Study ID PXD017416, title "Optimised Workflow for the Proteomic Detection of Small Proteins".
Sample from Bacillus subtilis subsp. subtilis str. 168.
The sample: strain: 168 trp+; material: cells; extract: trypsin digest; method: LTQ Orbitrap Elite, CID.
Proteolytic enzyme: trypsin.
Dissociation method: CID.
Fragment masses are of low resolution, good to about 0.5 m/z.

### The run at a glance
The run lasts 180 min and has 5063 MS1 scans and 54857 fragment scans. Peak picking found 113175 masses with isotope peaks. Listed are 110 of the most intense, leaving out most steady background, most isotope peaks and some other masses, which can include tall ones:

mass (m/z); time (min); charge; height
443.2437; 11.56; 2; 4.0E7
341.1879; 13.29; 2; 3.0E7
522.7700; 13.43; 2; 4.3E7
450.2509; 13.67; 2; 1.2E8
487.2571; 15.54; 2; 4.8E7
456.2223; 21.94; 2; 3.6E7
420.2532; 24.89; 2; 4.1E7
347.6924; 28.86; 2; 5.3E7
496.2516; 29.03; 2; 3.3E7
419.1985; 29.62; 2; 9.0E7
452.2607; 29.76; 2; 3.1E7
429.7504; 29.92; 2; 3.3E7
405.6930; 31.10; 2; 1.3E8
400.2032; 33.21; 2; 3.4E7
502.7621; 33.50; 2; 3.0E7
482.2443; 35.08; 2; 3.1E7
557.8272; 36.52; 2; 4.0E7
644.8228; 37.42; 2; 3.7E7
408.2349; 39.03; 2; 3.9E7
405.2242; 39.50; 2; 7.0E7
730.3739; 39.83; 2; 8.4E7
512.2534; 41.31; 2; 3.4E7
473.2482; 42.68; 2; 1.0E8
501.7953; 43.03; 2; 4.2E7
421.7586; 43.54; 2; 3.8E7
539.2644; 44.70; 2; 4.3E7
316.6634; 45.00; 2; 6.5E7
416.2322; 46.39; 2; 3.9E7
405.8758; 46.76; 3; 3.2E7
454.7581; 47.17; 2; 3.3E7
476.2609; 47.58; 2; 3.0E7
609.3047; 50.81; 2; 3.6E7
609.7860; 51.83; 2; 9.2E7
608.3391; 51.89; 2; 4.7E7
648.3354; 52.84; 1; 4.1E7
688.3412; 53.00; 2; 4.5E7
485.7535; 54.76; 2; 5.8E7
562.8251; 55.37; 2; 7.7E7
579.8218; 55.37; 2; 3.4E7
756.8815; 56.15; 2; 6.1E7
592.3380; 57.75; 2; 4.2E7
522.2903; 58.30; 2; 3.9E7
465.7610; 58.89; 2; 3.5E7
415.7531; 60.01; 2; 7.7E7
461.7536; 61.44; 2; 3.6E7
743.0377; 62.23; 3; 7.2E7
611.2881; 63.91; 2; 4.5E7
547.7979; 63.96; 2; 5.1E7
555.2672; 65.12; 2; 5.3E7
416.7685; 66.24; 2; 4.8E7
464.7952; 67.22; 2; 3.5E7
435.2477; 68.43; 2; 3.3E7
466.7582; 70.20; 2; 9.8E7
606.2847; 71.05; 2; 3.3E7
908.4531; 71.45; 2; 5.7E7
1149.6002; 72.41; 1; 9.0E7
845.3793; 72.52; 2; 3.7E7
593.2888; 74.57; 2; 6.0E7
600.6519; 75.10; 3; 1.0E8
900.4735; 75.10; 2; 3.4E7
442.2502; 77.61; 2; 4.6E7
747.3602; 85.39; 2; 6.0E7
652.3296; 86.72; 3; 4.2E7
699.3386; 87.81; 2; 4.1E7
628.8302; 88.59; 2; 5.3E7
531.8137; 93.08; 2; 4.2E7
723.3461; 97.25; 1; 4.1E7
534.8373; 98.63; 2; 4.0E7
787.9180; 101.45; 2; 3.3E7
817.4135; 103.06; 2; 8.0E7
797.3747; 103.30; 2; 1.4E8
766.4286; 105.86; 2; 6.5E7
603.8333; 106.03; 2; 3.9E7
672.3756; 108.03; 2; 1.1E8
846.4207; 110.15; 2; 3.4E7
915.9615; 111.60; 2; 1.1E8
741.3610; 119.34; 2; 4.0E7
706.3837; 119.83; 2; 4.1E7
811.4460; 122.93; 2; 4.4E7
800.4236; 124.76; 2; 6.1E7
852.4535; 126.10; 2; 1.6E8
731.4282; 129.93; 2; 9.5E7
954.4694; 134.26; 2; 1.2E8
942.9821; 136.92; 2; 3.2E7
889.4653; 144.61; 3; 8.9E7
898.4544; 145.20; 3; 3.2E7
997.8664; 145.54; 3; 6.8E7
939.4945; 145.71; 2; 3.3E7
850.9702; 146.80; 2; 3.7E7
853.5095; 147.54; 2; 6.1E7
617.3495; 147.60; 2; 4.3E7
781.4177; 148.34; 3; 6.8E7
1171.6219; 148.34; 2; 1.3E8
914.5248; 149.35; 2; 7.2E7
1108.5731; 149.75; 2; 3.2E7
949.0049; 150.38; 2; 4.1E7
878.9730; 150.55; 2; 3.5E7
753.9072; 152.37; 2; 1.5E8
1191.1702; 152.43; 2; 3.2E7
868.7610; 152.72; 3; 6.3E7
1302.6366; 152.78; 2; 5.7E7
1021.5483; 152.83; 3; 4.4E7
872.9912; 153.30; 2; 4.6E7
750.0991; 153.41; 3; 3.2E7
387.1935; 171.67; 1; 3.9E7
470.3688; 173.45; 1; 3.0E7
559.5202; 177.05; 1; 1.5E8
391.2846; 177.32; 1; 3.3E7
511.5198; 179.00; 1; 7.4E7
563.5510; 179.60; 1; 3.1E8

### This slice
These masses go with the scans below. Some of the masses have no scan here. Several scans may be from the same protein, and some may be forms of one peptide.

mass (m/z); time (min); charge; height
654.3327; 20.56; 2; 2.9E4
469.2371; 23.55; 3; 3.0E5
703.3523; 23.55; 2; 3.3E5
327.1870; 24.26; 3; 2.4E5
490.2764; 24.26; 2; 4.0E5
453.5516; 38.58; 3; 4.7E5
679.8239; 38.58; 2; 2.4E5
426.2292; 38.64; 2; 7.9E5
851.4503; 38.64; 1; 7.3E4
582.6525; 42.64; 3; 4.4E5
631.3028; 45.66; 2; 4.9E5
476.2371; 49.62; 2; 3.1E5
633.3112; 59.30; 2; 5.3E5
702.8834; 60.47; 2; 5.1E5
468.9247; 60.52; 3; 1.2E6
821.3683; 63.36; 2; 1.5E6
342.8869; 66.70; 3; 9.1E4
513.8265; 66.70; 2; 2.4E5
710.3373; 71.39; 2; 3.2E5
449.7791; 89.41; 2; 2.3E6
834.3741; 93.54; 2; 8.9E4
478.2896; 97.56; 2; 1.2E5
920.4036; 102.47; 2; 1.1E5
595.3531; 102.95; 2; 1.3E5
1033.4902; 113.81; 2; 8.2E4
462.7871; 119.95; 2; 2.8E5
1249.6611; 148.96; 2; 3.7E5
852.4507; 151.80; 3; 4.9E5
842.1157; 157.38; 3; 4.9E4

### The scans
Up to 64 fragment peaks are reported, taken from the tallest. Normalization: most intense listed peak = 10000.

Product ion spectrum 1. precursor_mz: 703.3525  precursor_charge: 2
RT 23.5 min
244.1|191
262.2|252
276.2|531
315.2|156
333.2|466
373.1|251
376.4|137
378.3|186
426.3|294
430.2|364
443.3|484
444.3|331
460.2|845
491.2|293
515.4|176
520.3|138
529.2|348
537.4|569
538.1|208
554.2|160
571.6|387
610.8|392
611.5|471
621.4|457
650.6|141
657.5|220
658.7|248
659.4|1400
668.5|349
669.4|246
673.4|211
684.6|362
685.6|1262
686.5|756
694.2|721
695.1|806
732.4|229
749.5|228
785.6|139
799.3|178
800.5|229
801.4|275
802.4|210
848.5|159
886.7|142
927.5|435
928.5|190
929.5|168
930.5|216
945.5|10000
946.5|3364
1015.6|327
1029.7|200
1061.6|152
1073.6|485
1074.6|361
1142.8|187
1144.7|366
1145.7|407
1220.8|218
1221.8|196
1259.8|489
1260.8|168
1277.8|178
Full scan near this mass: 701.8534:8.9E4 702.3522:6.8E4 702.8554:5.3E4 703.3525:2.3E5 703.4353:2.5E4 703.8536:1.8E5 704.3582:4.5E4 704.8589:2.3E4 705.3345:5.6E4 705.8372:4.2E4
Likeliest peptide: ANFKPVQTEEDK
Confidence in the match: confident, 99%
Source protein: Asparagine synthetase [glutamine-hydrolyzing] 1 (asnB, P54420)
Peak identities: 262.2 -> y2, 333.2 -> b3, 443.3 -> b4-H2O, 520.3 -> y4, 537.4 -> y9++, 621.4 -> y5, 657.5 -> b6, 732.4 -> y6-NH3, 749.5 -> y6, 927.5 -> y8-H2O, 945.5 -> y8, 946.5 -> y8 isotope, 1015.6 -> b9, 1073.6 -> y9, 1074.6 -> y9 isotope, 1144.7 -> b10, 1220.8 -> y10, 1221.8 -> y10 isotope, 1259.8 -> b11, 1260.8 -> b11 isotope

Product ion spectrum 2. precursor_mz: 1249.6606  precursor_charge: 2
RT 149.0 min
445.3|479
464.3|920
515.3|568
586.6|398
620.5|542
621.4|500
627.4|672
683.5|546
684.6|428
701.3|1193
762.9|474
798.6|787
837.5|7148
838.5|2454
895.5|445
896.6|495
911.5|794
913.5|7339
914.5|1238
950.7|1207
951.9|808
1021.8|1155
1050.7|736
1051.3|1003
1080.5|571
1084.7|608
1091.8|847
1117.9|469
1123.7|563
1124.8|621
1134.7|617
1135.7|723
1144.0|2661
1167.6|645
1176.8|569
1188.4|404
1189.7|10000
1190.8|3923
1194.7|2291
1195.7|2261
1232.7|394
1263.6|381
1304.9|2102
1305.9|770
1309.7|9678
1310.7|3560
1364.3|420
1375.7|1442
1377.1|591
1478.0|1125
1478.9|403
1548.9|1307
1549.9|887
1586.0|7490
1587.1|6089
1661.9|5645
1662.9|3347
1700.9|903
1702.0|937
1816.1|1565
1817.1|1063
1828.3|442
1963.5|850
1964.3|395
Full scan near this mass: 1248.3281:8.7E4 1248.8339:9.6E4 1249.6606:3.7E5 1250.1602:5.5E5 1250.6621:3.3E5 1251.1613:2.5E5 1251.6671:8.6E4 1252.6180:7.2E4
Likeliest peptide: IVWHFDDPLADPAAIPLYFVAK
Confidence in the match: confident, 99%
Source protein: Asparagine synthetase [glutamine-hydrolyzing] 1 (asnB, P54420)
Peak identities: 464.3 -> y4, 627.4 -> y5, 683.5 -> b5, 798.6 -> b6, 837.5 -> y7, 838.5 -> y7 isotope, 895.5 -> b7-H2O, 896.6 -> b7-NH3, 913.5 -> b7, 914.5 -> b7 isotope, 950.7 -> y8, 951.9 -> y8 isotope, 1021.8 -> y9, 1050.7 -> y19++, 1091.8 -> b19++, 1123.7 -> b9, 1134.7 -> y20-H2O++, 1144.0 -> y20++, 1189.7 -> y11, 1190.8 -> y11 isotope, 1194.7 -> b10, 1304.9 -> y12, 1305.9 -> y12 isotope, 1309.7 -> b11, 1310.7 -> b11 isotope, 1375.7 -> y13, 1478.0 -> b13, 1478.9 -> b13 isotope, 1548.9 -> b14, 1549.9 -> b14 isotope, 1586.0 -> y15, 1587.1 -> y15 isotope, 1661.9 -> b15, 1662.9 -> b15 isotope, 1700.9 -> y16, 1702.0 -> y16 isotope, 1816.1 -> y17, 1817.1 -> y17 isotope

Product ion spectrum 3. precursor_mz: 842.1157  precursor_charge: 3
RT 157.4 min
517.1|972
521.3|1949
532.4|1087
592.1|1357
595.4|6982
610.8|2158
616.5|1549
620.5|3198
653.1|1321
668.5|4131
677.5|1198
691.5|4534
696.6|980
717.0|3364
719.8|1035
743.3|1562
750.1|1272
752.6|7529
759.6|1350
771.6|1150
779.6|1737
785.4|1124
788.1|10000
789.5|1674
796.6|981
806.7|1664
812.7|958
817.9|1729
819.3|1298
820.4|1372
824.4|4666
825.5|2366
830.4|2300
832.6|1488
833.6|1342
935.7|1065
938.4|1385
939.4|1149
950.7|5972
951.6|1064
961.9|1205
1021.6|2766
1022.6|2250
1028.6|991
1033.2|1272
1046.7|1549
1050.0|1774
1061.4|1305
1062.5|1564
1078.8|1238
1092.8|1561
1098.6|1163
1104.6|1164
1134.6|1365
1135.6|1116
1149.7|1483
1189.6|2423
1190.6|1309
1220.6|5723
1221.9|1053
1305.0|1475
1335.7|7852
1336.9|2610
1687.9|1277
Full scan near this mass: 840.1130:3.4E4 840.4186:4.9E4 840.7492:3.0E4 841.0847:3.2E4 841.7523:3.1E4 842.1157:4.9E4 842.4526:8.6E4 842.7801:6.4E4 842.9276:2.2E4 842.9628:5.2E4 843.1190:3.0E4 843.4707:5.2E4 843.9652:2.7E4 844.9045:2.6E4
Likeliest peptide: (+26.02)-IVWHFDDPLADPAAIPLYFVAK
Confidence in the match: doubtful, 35%
Source protein: Asparagine synthetase [glutamine-hydrolyzing] 1 (asnB, P54420), if the peptide is right
Peak identities: 595.4 -> y11++, 610.8 -> b10++, 653.1 -> y12++, 668.5 -> b11++, 691.5 -> b5-H2O, 717.0 -> b12++, 752.6 -> b13++, 788.1 -> b14++, 820.4 -> y7-NH3, 824.4 -> b6, 825.5 -> b6 isotope, 950.7 -> y8, 951.6 -> y8 isotope, 1021.6 -> y9, 1022.6 -> y9 isotope, 1092.8 -> y10, 1104.6 -> b19++, 1149.7 -> b9, 1189.6 -> y11 or b21++, 1220.6 -> b10, 1335.7 -> b11, 1336.9 -> b11 isotope, 1687.9 -> b15

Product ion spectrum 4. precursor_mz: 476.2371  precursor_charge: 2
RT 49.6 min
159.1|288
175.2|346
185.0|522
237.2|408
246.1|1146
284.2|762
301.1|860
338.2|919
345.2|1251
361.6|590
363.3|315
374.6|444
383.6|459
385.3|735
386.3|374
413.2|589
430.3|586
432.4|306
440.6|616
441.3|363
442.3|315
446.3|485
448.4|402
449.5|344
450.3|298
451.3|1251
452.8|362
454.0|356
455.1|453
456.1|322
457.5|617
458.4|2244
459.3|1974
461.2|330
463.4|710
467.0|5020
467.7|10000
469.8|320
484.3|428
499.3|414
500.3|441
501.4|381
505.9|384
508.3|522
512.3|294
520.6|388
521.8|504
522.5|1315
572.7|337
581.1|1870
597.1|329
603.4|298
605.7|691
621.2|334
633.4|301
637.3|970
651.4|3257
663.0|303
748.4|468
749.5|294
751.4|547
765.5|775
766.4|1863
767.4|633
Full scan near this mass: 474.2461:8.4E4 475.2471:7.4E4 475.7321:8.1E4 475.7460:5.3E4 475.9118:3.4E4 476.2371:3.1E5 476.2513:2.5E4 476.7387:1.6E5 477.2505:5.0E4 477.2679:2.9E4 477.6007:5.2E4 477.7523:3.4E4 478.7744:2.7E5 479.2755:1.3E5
Likeliest peptide: WNEALYR
Confidence in the match: confident, 99%
Source protein: L-arabinose isomerase (araA, P94523)
Peak identities: 175.2 -> y1, 284.2 -> b2-NH3, 301.1 -> b2, 338.2 -> y2, 413.2 -> b3-NH3, 430.3 -> b3, 451.3 -> y3, 467.0 -> precursor-H2O++, 484.3 -> b4-NH3, 522.5 -> y4, 633.4 -> y5-H2O, 651.4 -> y5, 765.5 -> y6

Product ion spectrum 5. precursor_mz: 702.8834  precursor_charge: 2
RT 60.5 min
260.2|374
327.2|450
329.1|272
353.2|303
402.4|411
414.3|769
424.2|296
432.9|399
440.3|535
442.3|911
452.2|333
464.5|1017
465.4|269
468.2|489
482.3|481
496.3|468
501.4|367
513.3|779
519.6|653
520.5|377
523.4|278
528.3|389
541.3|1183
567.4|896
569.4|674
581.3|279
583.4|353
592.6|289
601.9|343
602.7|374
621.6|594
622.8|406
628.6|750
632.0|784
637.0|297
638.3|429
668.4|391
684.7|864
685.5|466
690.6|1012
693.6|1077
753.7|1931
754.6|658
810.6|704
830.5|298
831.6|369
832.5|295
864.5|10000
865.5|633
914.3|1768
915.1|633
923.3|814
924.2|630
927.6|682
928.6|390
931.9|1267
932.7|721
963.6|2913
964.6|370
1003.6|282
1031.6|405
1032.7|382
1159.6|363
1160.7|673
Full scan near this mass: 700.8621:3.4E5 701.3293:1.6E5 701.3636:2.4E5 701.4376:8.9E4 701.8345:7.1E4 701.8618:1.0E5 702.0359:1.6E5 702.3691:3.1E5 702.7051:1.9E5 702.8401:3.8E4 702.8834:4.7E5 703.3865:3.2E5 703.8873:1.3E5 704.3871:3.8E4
Likeliest peptide: AAEGIVPEHVLNR
Confidence in the match: confident, 99%
Source protein: Asparagine synthetase [glutamine-hydrolyzing] 1 (asnB, P54420)
Peak identities: 329.1 -> b4, 402.4 -> y3, 414.3 -> a5, 424.2 -> b5-H2O, 442.3 -> b5, 501.4 -> y4, 523.4 -> b6-H2O, 541.3 -> b6, 567.4 -> y10++, 693.6 -> precursor-H2O++, 864.5 -> y7, 865.5 -> y7 isotope, 963.6 -> y8, 964.6 -> y8 isotope, 1003.6 -> b10

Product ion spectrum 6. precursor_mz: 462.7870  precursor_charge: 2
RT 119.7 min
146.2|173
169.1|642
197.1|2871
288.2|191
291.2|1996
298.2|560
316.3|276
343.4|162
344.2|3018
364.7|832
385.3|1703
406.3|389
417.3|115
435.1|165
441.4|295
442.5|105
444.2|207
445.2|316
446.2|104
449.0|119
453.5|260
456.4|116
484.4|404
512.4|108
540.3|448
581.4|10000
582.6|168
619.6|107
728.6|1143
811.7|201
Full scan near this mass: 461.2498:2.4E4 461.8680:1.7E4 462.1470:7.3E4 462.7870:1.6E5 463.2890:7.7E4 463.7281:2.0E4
Likeliest peptide: unassigned

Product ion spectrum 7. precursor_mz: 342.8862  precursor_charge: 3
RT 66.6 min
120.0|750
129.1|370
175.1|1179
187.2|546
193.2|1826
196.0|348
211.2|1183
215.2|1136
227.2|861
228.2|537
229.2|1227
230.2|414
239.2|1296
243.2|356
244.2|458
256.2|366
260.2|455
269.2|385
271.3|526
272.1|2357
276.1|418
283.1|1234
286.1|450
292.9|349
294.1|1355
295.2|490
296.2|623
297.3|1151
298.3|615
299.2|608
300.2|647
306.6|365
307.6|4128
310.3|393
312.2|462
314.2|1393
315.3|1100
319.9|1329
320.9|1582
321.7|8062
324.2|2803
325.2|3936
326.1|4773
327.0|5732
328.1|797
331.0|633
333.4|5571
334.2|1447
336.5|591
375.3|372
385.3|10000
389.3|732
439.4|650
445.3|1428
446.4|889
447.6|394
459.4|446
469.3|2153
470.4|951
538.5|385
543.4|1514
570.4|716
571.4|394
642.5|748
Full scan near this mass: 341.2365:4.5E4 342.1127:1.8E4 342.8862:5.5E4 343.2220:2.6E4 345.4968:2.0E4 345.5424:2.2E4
Likeliest peptide: KLGFPVPIR
Confidence in the match: fairly confident, 85%
Source protein: Asparagine synthetase [glutamine-hydrolyzing] 1 (asnB, P54420)
Peak identities: 120.0 -> F immonium, 175.1 -> y1, 193.2 -> y3++, 272.1 -> b5++, 321.7 -> b6++, 385.3 -> y3, 543.4 -> b5, 642.5 -> b6

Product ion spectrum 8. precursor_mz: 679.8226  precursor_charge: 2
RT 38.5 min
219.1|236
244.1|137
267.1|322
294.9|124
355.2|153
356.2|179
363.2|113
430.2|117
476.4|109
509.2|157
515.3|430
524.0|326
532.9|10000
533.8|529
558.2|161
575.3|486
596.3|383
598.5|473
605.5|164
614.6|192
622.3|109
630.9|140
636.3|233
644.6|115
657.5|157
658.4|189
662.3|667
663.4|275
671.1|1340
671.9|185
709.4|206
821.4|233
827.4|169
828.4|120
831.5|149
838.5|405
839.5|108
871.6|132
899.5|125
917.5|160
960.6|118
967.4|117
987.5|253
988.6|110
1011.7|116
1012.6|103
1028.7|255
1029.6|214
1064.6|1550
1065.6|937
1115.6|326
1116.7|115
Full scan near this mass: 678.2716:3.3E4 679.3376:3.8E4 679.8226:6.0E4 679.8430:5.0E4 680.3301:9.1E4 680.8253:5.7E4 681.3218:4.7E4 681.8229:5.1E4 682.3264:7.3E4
Likeliest peptide: YMPEELSHQPK
Confidence in the match: confident, 99%
Source protein: Asparagine synthetase [glutamine-hydrolyzing] 1 (asnB, P54420)
Peak identities: 267.1 -> a2, 524.0 -> y9-H2O++, 532.9 -> y9++, 596.3 -> y5, 598.5 -> y10++, 671.1 -> precursor-H2O++, 709.4 -> y6, 821.4 -> y7-NH3, 838.5 -> y7, 839.5 -> y7 isotope, 987.5 -> b8, 988.6 -> b8 isotope, 1064.6 -> y9, 1065.6 -> y9 isotope, 1115.6 -> b9, 1116.7 -> b9 isotope

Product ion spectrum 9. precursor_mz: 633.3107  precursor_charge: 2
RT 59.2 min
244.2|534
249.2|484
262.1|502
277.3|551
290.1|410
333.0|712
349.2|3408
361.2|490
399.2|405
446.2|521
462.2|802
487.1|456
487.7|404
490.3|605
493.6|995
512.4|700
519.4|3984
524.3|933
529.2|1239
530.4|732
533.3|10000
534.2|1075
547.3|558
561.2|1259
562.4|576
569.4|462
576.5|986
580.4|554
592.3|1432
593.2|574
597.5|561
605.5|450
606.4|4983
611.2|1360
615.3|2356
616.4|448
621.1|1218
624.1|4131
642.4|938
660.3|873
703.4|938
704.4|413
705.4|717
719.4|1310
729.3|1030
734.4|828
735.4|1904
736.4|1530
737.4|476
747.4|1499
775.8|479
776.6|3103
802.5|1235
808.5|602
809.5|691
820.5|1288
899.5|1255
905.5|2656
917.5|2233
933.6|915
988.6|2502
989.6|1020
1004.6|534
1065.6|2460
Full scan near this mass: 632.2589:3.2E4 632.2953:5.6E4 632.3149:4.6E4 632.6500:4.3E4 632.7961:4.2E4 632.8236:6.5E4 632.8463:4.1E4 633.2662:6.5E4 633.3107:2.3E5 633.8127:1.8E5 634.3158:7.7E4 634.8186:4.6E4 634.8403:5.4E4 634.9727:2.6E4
Likeliest peptide: SIC(+57.02)EGLSGISSR
Confidence in the match: confident, 99%
Source protein: L-arabinose isomerase (araA, P94523)
Peak identities: 244.2 -> y2-H2O, 262.1 -> y2, 349.2 -> y3, 361.2 -> b3, 462.2 -> a4 or y4, 490.3 -> b4, 519.4 -> y5, 529.2 -> b5-H2O, 533.3 -> y10++, 547.3 -> b5, 606.4 -> y6, 624.1 -> precursor-H2O++, 642.4 -> b6-H2O, 660.3 -> b6, 719.4 -> y7, 729.3 -> b7-H2O, 747.4 -> b7, 776.6 -> y8, 899.5 -> b9-H2O, 905.5 -> y9, 917.5 -> b9, 1004.6 -> b10, 1065.6 -> y10

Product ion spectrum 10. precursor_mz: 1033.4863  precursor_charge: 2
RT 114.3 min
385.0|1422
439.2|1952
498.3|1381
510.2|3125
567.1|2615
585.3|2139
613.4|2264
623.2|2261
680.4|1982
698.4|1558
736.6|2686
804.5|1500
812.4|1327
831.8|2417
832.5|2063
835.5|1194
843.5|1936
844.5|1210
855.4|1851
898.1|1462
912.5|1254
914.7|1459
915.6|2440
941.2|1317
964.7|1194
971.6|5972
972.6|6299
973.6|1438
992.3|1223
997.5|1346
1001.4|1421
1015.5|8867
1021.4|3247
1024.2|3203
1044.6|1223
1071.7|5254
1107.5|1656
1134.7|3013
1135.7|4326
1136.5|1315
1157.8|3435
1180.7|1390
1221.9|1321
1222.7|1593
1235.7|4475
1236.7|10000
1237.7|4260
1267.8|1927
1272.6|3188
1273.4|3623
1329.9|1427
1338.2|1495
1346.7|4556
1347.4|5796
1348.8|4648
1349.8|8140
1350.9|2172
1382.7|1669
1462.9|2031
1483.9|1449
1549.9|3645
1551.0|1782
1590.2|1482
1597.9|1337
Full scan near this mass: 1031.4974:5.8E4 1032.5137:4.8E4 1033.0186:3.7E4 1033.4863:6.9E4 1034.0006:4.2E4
Likeliest peptide: GYTFNTDSDTEVLLATYR
Confidence in the match: fairly confident, 90%
Source protein: Asparagine synthetase [glutamine-hydrolyzing] 1 (asnB, P54420)
Peak identities: 439.2 -> y3, 510.2 -> y4, 623.2 -> y5, 736.6 -> y6, 835.5 -> y7, 964.7 -> y8, 1001.4 -> b9, 1024.2 -> precursor-H2O++, 1180.7 -> y10, 1267.8 -> y11, 1382.7 -> y12, 1483.9 -> y13, 1597.9 -> y14

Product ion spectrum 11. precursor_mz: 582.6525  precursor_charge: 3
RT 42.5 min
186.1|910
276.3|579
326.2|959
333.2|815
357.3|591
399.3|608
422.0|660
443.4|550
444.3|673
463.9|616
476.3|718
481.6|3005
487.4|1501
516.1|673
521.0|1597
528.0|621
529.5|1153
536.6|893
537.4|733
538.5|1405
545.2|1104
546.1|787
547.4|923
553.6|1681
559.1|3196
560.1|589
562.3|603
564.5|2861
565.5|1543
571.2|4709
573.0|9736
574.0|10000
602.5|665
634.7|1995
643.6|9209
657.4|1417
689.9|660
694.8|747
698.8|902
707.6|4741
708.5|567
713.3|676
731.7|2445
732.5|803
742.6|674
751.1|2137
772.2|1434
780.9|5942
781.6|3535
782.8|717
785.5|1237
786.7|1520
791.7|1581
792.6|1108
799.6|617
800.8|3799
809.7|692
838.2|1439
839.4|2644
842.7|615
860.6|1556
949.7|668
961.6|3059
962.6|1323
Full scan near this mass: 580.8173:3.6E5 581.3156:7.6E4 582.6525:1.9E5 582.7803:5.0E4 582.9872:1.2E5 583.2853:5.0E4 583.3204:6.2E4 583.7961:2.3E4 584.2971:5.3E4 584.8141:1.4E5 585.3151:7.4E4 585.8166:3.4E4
Compared with scan 1, this peptide measures about 340.25 Da heavier. The peaks in common include that scan's b3 and b6. Moved by the same mass, divided by the ion's charge: that scan's y2 to 602.5 (y5 here), y4 to 860.6 (y7 here), y5 to 961.6 (y8 here), y9++ to 707.6 (y12++ here).
Likeliest peptide: ANFKPVQTEEDKLVK
Confidence in the match: confident, 99%
Source protein: Asparagine synthetase [glutamine-hydrolyzing] 1 (asnB, P54420)
Peak identities: 186.1 -> b2, 333.2 -> b3, 443.4 -> b4-H2O, 481.6 -> y8++, 487.4 -> y4, 536.6 -> y9-H2O++, 545.2 -> y9++, 559.1 -> y14+++, 573.0 -> b10++, 602.5 -> y5, 643.6 -> y11++, 657.4 -> b6, 707.6 -> y12++, 731.7 -> y6, 732.5 -> y6 isotope, 751.1 -> b13++, 772.2 -> y13-H2O++, 780.9 -> y13++, 785.5 -> b7, 791.7 -> b14-H2O++, 800.8 -> b14++, 838.2 -> y14++, 860.6 -> y7, 961.6 -> y8, 962.6 -> y8 isotope

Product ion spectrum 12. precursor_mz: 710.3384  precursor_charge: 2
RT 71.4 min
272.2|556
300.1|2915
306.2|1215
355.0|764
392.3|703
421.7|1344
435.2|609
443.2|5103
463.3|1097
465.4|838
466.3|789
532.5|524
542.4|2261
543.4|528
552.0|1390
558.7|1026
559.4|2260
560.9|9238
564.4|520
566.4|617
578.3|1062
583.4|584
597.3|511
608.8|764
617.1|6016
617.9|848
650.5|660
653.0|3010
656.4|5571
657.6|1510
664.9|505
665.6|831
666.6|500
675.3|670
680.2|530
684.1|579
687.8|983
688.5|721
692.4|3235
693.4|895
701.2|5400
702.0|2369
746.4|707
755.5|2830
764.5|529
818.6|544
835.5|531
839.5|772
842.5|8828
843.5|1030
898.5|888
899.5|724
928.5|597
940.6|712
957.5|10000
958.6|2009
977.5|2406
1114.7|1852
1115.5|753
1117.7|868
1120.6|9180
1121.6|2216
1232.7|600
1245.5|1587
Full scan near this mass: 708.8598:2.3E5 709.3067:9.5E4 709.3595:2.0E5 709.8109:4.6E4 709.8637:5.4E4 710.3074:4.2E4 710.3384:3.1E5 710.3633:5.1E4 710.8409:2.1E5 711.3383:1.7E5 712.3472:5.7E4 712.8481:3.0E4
Likeliest peptide: DAIYDSVNVHMR
Confidence in the match: confident, 99%
Source protein: Asparagine synthetase [glutamine-hydrolyzing] 1 (asnB, P54420)
Peak identities: 272.2 -> a3, 300.1 -> b3, 306.2 -> y2, 421.7 -> y7++, 435.2 -> a4, 443.2 -> y3, 463.3 -> b4, 542.4 -> y4, 543.4 -> y4 isotope, 552.0 -> y9-H2O++, 560.9 -> y9++, 578.3 -> b5, 617.1 -> y10++, 653.0 -> y11++, 656.4 -> y5, 701.2 -> precursor-H2O++, 746.4 -> b7-H2O, 755.5 -> y6, 764.5 -> b7, 842.5 -> y7, 843.5 -> y7 isotope, 957.5 -> y8, 958.6 -> y8 isotope, 977.5 -> b9, 1114.7 -> b10, 1115.5 -> b10 isotope, 1120.6 -> y9, 1121.6 -> y9 isotope, 1245.5 -> b11

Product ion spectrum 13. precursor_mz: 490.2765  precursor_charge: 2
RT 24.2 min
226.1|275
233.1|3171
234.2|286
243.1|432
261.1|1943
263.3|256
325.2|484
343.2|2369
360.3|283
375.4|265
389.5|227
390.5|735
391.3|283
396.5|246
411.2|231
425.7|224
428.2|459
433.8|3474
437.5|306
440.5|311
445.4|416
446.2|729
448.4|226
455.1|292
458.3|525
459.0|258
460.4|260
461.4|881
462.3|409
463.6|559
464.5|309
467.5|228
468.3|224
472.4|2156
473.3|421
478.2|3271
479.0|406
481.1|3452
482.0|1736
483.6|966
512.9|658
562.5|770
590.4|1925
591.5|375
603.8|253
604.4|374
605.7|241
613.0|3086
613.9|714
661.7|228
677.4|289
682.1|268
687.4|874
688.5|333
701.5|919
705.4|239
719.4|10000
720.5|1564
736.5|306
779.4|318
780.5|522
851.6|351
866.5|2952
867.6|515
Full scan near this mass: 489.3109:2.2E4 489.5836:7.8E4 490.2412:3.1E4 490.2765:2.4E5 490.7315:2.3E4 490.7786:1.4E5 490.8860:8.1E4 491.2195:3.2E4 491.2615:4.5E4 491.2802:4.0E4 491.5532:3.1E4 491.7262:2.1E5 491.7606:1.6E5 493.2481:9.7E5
Likeliest peptide: IFEESVKK
Confidence in the match: confident, 98%
Source protein: Asparagine synthetase [glutamine-hydrolyzing] 1 (asnB, P54420)
Peak identities: 233.1 -> a2, 261.1 -> b2, 433.8 -> y7++, 461.4 -> y4, 481.1 -> precursor-H2O++, 590.4 -> y5, 591.5 -> y5 isotope, 677.4 -> a6, 687.4 -> b6-H2O, 688.5 -> b6-H2O isotope, 701.5 -> y6-H2O, 705.4 -> b6, 719.4 -> y6, 720.5 -> y6 isotope, 866.5 -> y7, 867.6 -> y7 isotope

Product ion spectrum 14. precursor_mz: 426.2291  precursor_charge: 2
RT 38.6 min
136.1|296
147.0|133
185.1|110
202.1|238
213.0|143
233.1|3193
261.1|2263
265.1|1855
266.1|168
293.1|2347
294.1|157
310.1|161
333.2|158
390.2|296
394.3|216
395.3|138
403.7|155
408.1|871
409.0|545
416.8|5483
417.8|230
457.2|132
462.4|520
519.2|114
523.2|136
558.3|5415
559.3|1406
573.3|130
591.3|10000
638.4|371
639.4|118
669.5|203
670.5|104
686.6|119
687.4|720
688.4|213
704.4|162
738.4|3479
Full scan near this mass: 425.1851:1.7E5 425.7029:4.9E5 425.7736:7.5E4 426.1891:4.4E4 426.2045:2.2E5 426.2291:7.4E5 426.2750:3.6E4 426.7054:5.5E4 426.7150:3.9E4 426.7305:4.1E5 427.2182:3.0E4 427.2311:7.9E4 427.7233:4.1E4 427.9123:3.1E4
Relative to scan 13, the neutral mass is about 128.09 Da lighter. Shared peaks include scan 13's b2. Moved by the same mass: scan 13's y4 to 333.2 (y3 here), y5 to 462.4 (y4 here), y6 to 591.3 (y5 here), y7 to 738.4 (y6 here).
Likeliest peptide: IFEESVK
Confidence in the match: confident, 99%
Source protein: Asparagine synthetase [glutamine-hydrolyzing] 1 (asnB, P54420)
Peak identities: 233.1 -> a2, 261.1 -> b2, 333.2 -> y3, 390.2 -> b3, 416.8 -> precursor-H2O++, 462.4 -> y4, 519.2 -> b4, 591.3 -> y5, 687.4 -> b6-H2O, 688.4 -> b6-H2O isotope, 738.4 -> y6

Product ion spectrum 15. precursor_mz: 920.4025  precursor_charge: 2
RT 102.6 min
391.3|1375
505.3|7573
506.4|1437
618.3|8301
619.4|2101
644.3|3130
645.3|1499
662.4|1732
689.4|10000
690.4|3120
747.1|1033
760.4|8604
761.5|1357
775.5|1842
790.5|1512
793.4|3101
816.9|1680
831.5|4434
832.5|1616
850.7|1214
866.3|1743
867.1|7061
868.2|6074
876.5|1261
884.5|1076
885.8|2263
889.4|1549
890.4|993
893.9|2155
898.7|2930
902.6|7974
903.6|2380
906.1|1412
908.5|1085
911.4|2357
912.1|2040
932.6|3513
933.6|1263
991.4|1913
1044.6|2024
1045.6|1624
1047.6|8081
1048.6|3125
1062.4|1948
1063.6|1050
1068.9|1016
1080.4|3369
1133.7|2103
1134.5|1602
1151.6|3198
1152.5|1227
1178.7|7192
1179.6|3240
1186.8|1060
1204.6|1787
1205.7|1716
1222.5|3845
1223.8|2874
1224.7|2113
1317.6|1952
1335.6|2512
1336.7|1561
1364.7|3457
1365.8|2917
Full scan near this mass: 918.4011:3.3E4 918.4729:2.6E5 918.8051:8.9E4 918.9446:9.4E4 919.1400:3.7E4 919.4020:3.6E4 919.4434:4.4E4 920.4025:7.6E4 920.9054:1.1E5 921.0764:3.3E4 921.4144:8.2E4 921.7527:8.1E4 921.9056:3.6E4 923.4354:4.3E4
Likeliest peptide: EMSQWMDTAAALNESR
Confidence in the match: confident, 99%
Source protein: L-arabinose isomerase (araA, P94523)
Peak identities: 391.3 -> y3, 505.3 -> y4, 506.4 -> y4 isotope, 618.3 -> y5, 619.4 -> y5 isotope, 644.3 -> b5-H2O, 662.4 -> b5, 689.4 -> y6, 690.4 -> y6 isotope, 747.1 -> y13++, 760.4 -> y7, 761.5 -> y7 isotope, 790.5 -> y14++, 793.4 -> b6, 831.5 -> y8, 832.5 -> y8 isotope, 908.5 -> b7, 911.4 -> precursor-H2O++, 932.6 -> y9, 933.6 -> y9 isotope, 991.4 -> b8-H2O, 1047.6 -> y10, 1048.6 -> y10 isotope, 1062.4 -> b9-H2O, 1063.6 -> b9-H2O isotope, 1080.4 -> b9, 1151.6 -> b10, 1152.5 -> b10 isotope, 1178.7 -> y11, 1179.6 -> y11 isotope, 1204.6 -> b11-H2O, 1205.7 -> b11-H2O isotope, 1222.5 -> b11, 1317.6 -> b12-H2O, 1335.6 -> b12, 1336.7 -> b12 isotope, 1364.7 -> y12, 1365.8 -> y12 isotope

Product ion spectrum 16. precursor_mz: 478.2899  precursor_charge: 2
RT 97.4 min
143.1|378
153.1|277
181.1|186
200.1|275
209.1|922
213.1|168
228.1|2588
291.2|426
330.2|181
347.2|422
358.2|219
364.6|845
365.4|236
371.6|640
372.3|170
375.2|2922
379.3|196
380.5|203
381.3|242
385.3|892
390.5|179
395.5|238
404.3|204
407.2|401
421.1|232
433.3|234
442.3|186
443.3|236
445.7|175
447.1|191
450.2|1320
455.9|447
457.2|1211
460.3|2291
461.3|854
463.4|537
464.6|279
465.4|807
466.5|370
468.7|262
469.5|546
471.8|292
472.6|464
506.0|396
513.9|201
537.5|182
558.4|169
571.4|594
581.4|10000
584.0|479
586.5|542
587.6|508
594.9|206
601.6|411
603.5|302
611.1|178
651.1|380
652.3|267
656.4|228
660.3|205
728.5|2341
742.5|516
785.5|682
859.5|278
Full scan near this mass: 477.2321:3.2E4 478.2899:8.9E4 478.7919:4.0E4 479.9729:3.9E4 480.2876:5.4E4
Likeliest peptide: (+57.02)-LGFPVPIR
Confidence in the match: fairly confident, 85%
Source protein: Asparagine synthetase [glutamine-hydrolyzing] 1 (asnB, P54420)
Peak identities: 143.1 -> a1, 200.1 -> a2, 228.1 -> b2, 291.2 -> y5++, 347.2 -> a3, 364.6 -> y6++, 375.2 -> b3, 385.3 -> y3, 571.4 -> b5, 581.4 -> y5, 728.5 -> y6, 785.5 -> y7

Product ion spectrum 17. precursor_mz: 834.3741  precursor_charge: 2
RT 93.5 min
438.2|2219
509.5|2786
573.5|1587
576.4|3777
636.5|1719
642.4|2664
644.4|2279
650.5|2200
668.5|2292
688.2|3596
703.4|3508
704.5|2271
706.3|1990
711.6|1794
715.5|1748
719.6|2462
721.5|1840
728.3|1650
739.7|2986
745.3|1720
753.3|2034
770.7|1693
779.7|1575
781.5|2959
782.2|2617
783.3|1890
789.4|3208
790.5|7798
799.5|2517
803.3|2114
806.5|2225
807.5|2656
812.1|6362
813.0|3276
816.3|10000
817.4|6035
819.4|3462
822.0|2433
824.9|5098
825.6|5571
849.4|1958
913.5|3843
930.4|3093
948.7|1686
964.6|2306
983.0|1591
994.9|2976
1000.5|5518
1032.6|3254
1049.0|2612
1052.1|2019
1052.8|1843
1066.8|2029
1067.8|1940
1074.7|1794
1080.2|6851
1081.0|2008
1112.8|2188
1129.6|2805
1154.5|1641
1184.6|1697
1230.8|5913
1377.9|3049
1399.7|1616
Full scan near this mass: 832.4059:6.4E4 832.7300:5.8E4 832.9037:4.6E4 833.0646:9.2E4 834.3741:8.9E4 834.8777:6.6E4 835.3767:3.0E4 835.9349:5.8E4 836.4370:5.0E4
Likeliest peptide: (+26.02)-TYFTESSSYSDINK
Confidence in the match: leaning, 80%
Source protein: Asparagine synthetase [glutamine-hydrolyzing] 1 (asnB, P54420), if the peptide is right
Peak identities: 438.2 -> b3, 576.4 -> y5, 650.5 -> b5-H2O, 668.5 -> b5, 721.5 -> y6-H2O, 739.7 -> y6, 825.6 -> precursor-H2O++, 913.5 -> y8, 1000.5 -> y9, 1074.7 -> b9-H2O, 1129.6 -> y10, 1230.8 -> y11, 1377.9 -> y12

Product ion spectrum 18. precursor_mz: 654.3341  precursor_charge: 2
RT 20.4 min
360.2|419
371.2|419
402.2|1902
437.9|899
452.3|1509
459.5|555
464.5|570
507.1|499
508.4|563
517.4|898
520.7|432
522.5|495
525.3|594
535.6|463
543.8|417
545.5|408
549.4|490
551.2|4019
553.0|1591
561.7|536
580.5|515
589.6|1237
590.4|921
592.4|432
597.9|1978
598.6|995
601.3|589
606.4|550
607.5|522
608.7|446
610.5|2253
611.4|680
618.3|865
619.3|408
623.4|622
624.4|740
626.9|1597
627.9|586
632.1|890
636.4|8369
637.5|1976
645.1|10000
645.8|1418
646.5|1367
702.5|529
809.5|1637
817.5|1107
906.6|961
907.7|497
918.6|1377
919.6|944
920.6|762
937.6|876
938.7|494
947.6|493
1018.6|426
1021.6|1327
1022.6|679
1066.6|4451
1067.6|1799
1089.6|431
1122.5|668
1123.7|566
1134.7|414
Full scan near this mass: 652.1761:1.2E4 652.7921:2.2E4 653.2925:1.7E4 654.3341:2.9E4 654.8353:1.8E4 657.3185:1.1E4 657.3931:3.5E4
Likeliest peptide: IKEQYEDVQR
Confidence in the match: confident, 99%
Source protein: Regulatory protein YlbF (ylbF, O34412)
Peak identities: 371.2 -> b3, 402.2 -> y3, 517.4 -> y4, 597.9 -> y9++, 645.1 -> precursor-H2O++, 646.5 -> y5, 809.5 -> y6, 906.6 -> b7, 907.7 -> b7 isotope, 937.6 -> y7, 938.7 -> y7 isotope, 1066.6 -> y8, 1067.6 -> y8 isotope

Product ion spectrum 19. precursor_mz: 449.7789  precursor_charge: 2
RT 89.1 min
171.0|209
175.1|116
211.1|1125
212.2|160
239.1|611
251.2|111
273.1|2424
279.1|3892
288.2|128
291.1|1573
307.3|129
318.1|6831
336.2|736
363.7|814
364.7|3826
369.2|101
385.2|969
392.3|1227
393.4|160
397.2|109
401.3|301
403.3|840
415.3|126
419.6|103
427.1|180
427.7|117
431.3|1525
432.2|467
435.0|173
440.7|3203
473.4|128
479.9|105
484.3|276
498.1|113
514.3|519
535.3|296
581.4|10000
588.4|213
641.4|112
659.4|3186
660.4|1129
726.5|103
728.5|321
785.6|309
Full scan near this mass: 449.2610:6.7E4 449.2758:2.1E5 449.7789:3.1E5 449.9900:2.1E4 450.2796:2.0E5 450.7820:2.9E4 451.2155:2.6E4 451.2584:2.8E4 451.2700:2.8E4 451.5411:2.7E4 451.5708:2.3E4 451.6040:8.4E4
Compared with scan 16, this peptide measures about 57.02 Da lighter. Recurring here: scan 16's y3, y5, y5++, y6, y6++ and y7. Moved by the same mass: that scan's b2 to 171.0, b3 to 318.1, b5 to 514.3.
Likeliest peptide: LGFPVPIR
Confidence in the match: confident, 99%
Source protein: Asparagine synthetase [glutamine-hydrolyzing] 1 (asnB, P54420)
Peak identities: 171.0 -> b2, 291.1 -> y5++, 318.1 -> b3, 364.7 -> y6++, 385.2 -> y3, 440.7 -> precursor-H2O++, 484.3 -> y4, 514.3 -> b5, 581.4 -> y5, 728.5 -> y6, 785.6 -> y7

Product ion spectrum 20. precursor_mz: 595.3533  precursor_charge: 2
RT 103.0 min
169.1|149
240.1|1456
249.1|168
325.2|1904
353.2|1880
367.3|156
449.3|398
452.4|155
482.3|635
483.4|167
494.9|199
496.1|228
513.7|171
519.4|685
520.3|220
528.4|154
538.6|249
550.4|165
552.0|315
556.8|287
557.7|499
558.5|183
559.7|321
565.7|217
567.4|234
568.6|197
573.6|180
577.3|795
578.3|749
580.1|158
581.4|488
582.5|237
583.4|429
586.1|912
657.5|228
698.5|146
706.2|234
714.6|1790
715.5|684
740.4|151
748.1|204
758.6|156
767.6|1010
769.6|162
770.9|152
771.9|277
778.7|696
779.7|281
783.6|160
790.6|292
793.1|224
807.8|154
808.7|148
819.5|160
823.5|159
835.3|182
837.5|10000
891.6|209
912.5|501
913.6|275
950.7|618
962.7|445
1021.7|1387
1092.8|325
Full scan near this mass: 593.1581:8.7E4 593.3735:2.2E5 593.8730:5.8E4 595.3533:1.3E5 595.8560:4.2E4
Against scan 2, this peptide measures about 1308.61 Da lighter. Shared peaks include that scan's y7, y8 and y9. Shifted by that mass: scan 2's b14 to 240.1 (b3 here), b15 to 353.2 (b4 here).
Likeliest peptide: PAAIPLYFVAK
Confidence in the match: confident, 98%
Source protein: Asparagine synthetase [glutamine-hydrolyzing] 1 (asnB, P54420)
Peak identities: 240.1 -> b3, 325.2 -> a4, 353.2 -> b4, 586.1 -> precursor-H2O++, 837.5 -> y7, 950.7 -> y8, 1021.7 -> y9, 1092.8 -> y10

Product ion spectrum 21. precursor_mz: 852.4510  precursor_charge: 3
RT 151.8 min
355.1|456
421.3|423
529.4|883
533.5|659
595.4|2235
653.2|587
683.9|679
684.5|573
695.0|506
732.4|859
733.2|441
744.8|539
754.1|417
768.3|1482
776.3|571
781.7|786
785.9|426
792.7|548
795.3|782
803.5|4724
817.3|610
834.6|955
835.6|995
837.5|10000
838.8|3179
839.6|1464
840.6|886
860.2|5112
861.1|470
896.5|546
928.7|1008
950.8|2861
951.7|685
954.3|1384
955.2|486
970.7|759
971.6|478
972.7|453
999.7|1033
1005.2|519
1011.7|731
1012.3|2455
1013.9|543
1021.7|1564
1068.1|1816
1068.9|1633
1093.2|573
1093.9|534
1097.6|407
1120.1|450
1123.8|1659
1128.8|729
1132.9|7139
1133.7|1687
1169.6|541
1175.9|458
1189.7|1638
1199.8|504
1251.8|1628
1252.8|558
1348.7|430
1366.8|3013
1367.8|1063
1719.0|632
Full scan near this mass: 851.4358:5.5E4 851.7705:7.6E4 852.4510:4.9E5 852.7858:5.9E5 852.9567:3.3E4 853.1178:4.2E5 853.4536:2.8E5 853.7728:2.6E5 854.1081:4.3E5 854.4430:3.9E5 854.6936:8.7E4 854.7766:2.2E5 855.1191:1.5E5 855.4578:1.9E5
Likeliest peptide: (+57.02)-IVWHFDDPLADPAAIPLYFVAK
Confidence in the match: doubtful, 25%
Other contenders: IVWH(+57.02)FDDPLADPAAIPLYFVAK (doubtful, 10%)
Source protein: Asparagine synthetase [glutamine-hydrolyzing] 1 (asnB, P54420), if the peptide is right
Peak identities (first sequence): 595.4 -> y11++, 653.2 -> y12++, 683.9 -> b11++, 732.4 -> b12++, 768.3 -> b13++, 803.5 -> b14++, 837.5 -> y7, 860.2 -> b15++, 950.8 -> y8, 951.7 -> y8 isotope, 970.7 -> b7, 971.6 -> b7 isotope, 1021.7 -> y9, 1120.1 -> b19++, 1189.7 -> y11, 1251.8 -> b10, 1252.8 -> b10 isotope, 1348.7 -> b11-H2O, 1366.8 -> b11, 1367.8 -> b11 isotope, 1719.0 -> b15

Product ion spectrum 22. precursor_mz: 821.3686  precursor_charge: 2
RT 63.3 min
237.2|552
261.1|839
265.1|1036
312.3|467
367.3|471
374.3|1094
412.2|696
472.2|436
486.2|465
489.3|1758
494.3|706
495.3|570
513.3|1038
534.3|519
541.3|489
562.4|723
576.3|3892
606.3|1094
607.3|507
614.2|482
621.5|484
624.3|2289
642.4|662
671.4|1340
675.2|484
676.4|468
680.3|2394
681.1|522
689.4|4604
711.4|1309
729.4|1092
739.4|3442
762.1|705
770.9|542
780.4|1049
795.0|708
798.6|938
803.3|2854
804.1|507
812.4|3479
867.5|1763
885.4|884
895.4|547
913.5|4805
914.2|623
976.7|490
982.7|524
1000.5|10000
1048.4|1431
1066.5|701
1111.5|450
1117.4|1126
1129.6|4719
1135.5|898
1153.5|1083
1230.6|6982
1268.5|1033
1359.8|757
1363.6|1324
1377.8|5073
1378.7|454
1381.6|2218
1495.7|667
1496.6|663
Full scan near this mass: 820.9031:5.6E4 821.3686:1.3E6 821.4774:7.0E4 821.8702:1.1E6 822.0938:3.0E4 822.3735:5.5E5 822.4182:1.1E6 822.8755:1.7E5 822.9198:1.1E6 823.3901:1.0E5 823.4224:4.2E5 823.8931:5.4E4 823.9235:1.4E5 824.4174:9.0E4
Likeliest peptide: TYFTESSSYSDINK
Confidence in the match: confident, 99%
Source protein: Asparagine synthetase [glutamine-hydrolyzing] 1 (asnB, P54420)
Peak identities: 237.2 -> a2, 261.1 -> y2, 265.1 -> b2, 374.3 -> y3, 412.2 -> b3, 472.2 -> y4-NH3, 489.3 -> y4, 513.3 -> b4, 576.3 -> y5, 624.3 -> b5-H2O, 642.4 -> b5, 680.3 -> y12-H2O++, 689.4 -> y12++, 711.4 -> b6-H2O, 729.4 -> b6, 739.4 -> y6, 770.9 -> y13++, 812.4 -> precursor-H2O++, 885.4 -> b8-H2O, 895.4 -> y8-H2O, 913.5 -> y8, 1000.5 -> y9, 1048.4 -> b9-H2O, 1066.5 -> b9, 1111.5 -> y10-H2O, 1129.6 -> y10, 1135.5 -> b10-H2O, 1153.5 -> b10, 1230.6 -> y11, 1268.5 -> b11, 1363.6 -> b12-H2O, 1377.8 -> y12, 1378.7 -> y12 isotope, 1381.6 -> b12, 1495.7 -> b13, 1496.6 -> b13 isotope

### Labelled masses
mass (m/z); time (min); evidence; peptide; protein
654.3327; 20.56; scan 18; IKEQYEDVQR; ylbF
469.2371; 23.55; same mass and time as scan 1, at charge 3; ANFKPVQTEEDK; asnB
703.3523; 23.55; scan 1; ANFKPVQTEEDK; asnB
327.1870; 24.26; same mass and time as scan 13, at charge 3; IFEESVKK; asnB
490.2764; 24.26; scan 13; IFEESVKK; asnB
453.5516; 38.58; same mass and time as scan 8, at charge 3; YMPEELSHQPK; asnB
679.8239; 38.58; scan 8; YMPEELSHQPK; asnB
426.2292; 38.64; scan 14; IFEESVK; asnB
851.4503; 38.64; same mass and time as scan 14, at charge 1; IFEESVK; asnB
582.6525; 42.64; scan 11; ANFKPVQTEEDKLVK; asnB
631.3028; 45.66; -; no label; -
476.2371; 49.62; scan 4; WNEALYR; araA
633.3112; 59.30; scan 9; SIC(+57.02)EGLSGISSR; araA
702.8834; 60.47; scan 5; AAEGIVPEHVLNR; asnB
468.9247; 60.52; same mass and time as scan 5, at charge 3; AAEGIVPEHVLNR; asnB
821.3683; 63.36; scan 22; TYFTESSSYSDINK; asnB
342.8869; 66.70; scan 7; KLGFPVPIR; asnB
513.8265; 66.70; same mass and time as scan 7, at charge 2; KLGFPVPIR; asnB
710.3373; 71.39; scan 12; DAIYDSVNVHMR; asnB
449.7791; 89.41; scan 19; LGFPVPIR; asnB
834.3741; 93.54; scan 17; (+26.02)-TYFTESSSYSDINK (uncertain); asnB, if the peptide is right
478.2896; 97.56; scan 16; (+57.02)-LGFPVPIR; asnB
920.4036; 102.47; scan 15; EMSQWMDTAAALNESR; araA
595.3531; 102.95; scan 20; PAAIPLYFVAK; asnB
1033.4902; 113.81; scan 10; GYTFNTDSDTEVLLATYR; asnB
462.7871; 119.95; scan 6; no label; -
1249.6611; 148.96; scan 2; IVWHFDDPLADPAAIPLYFVAK; asnB
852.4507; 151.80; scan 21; (+57.02)-IVWHFDDPLADPAAIPLYFVAK (only a guess); asnB, if the peptide is right
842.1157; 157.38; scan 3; (+26.02)-IVWHFDDPLADPAAIPLYFVAK (only a guess); asnB, if the peptide is right

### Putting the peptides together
- Scans 1, 2, 5, 7, 8, 10, 11, 12, 13, 14, 16, 19, 20 and 22: 13 peptides of Asparagine synthetase [glutamine-hydrolyzing] 1 (asnB, P54420). These scans cover residues 94-111, 225-239, 243-254, 329-350, 429-436, 454-467, 530-542, 544-552 and 617-627 of its 632 residues. Scans 3, 17 and 21 may belong here too.
- Scans 4, 9 and 15: 3 peptides of L-arabinose isomerase (araA, P94523). These scans cover residues 33-44, 158-173 and 487-493 of its 496 residues.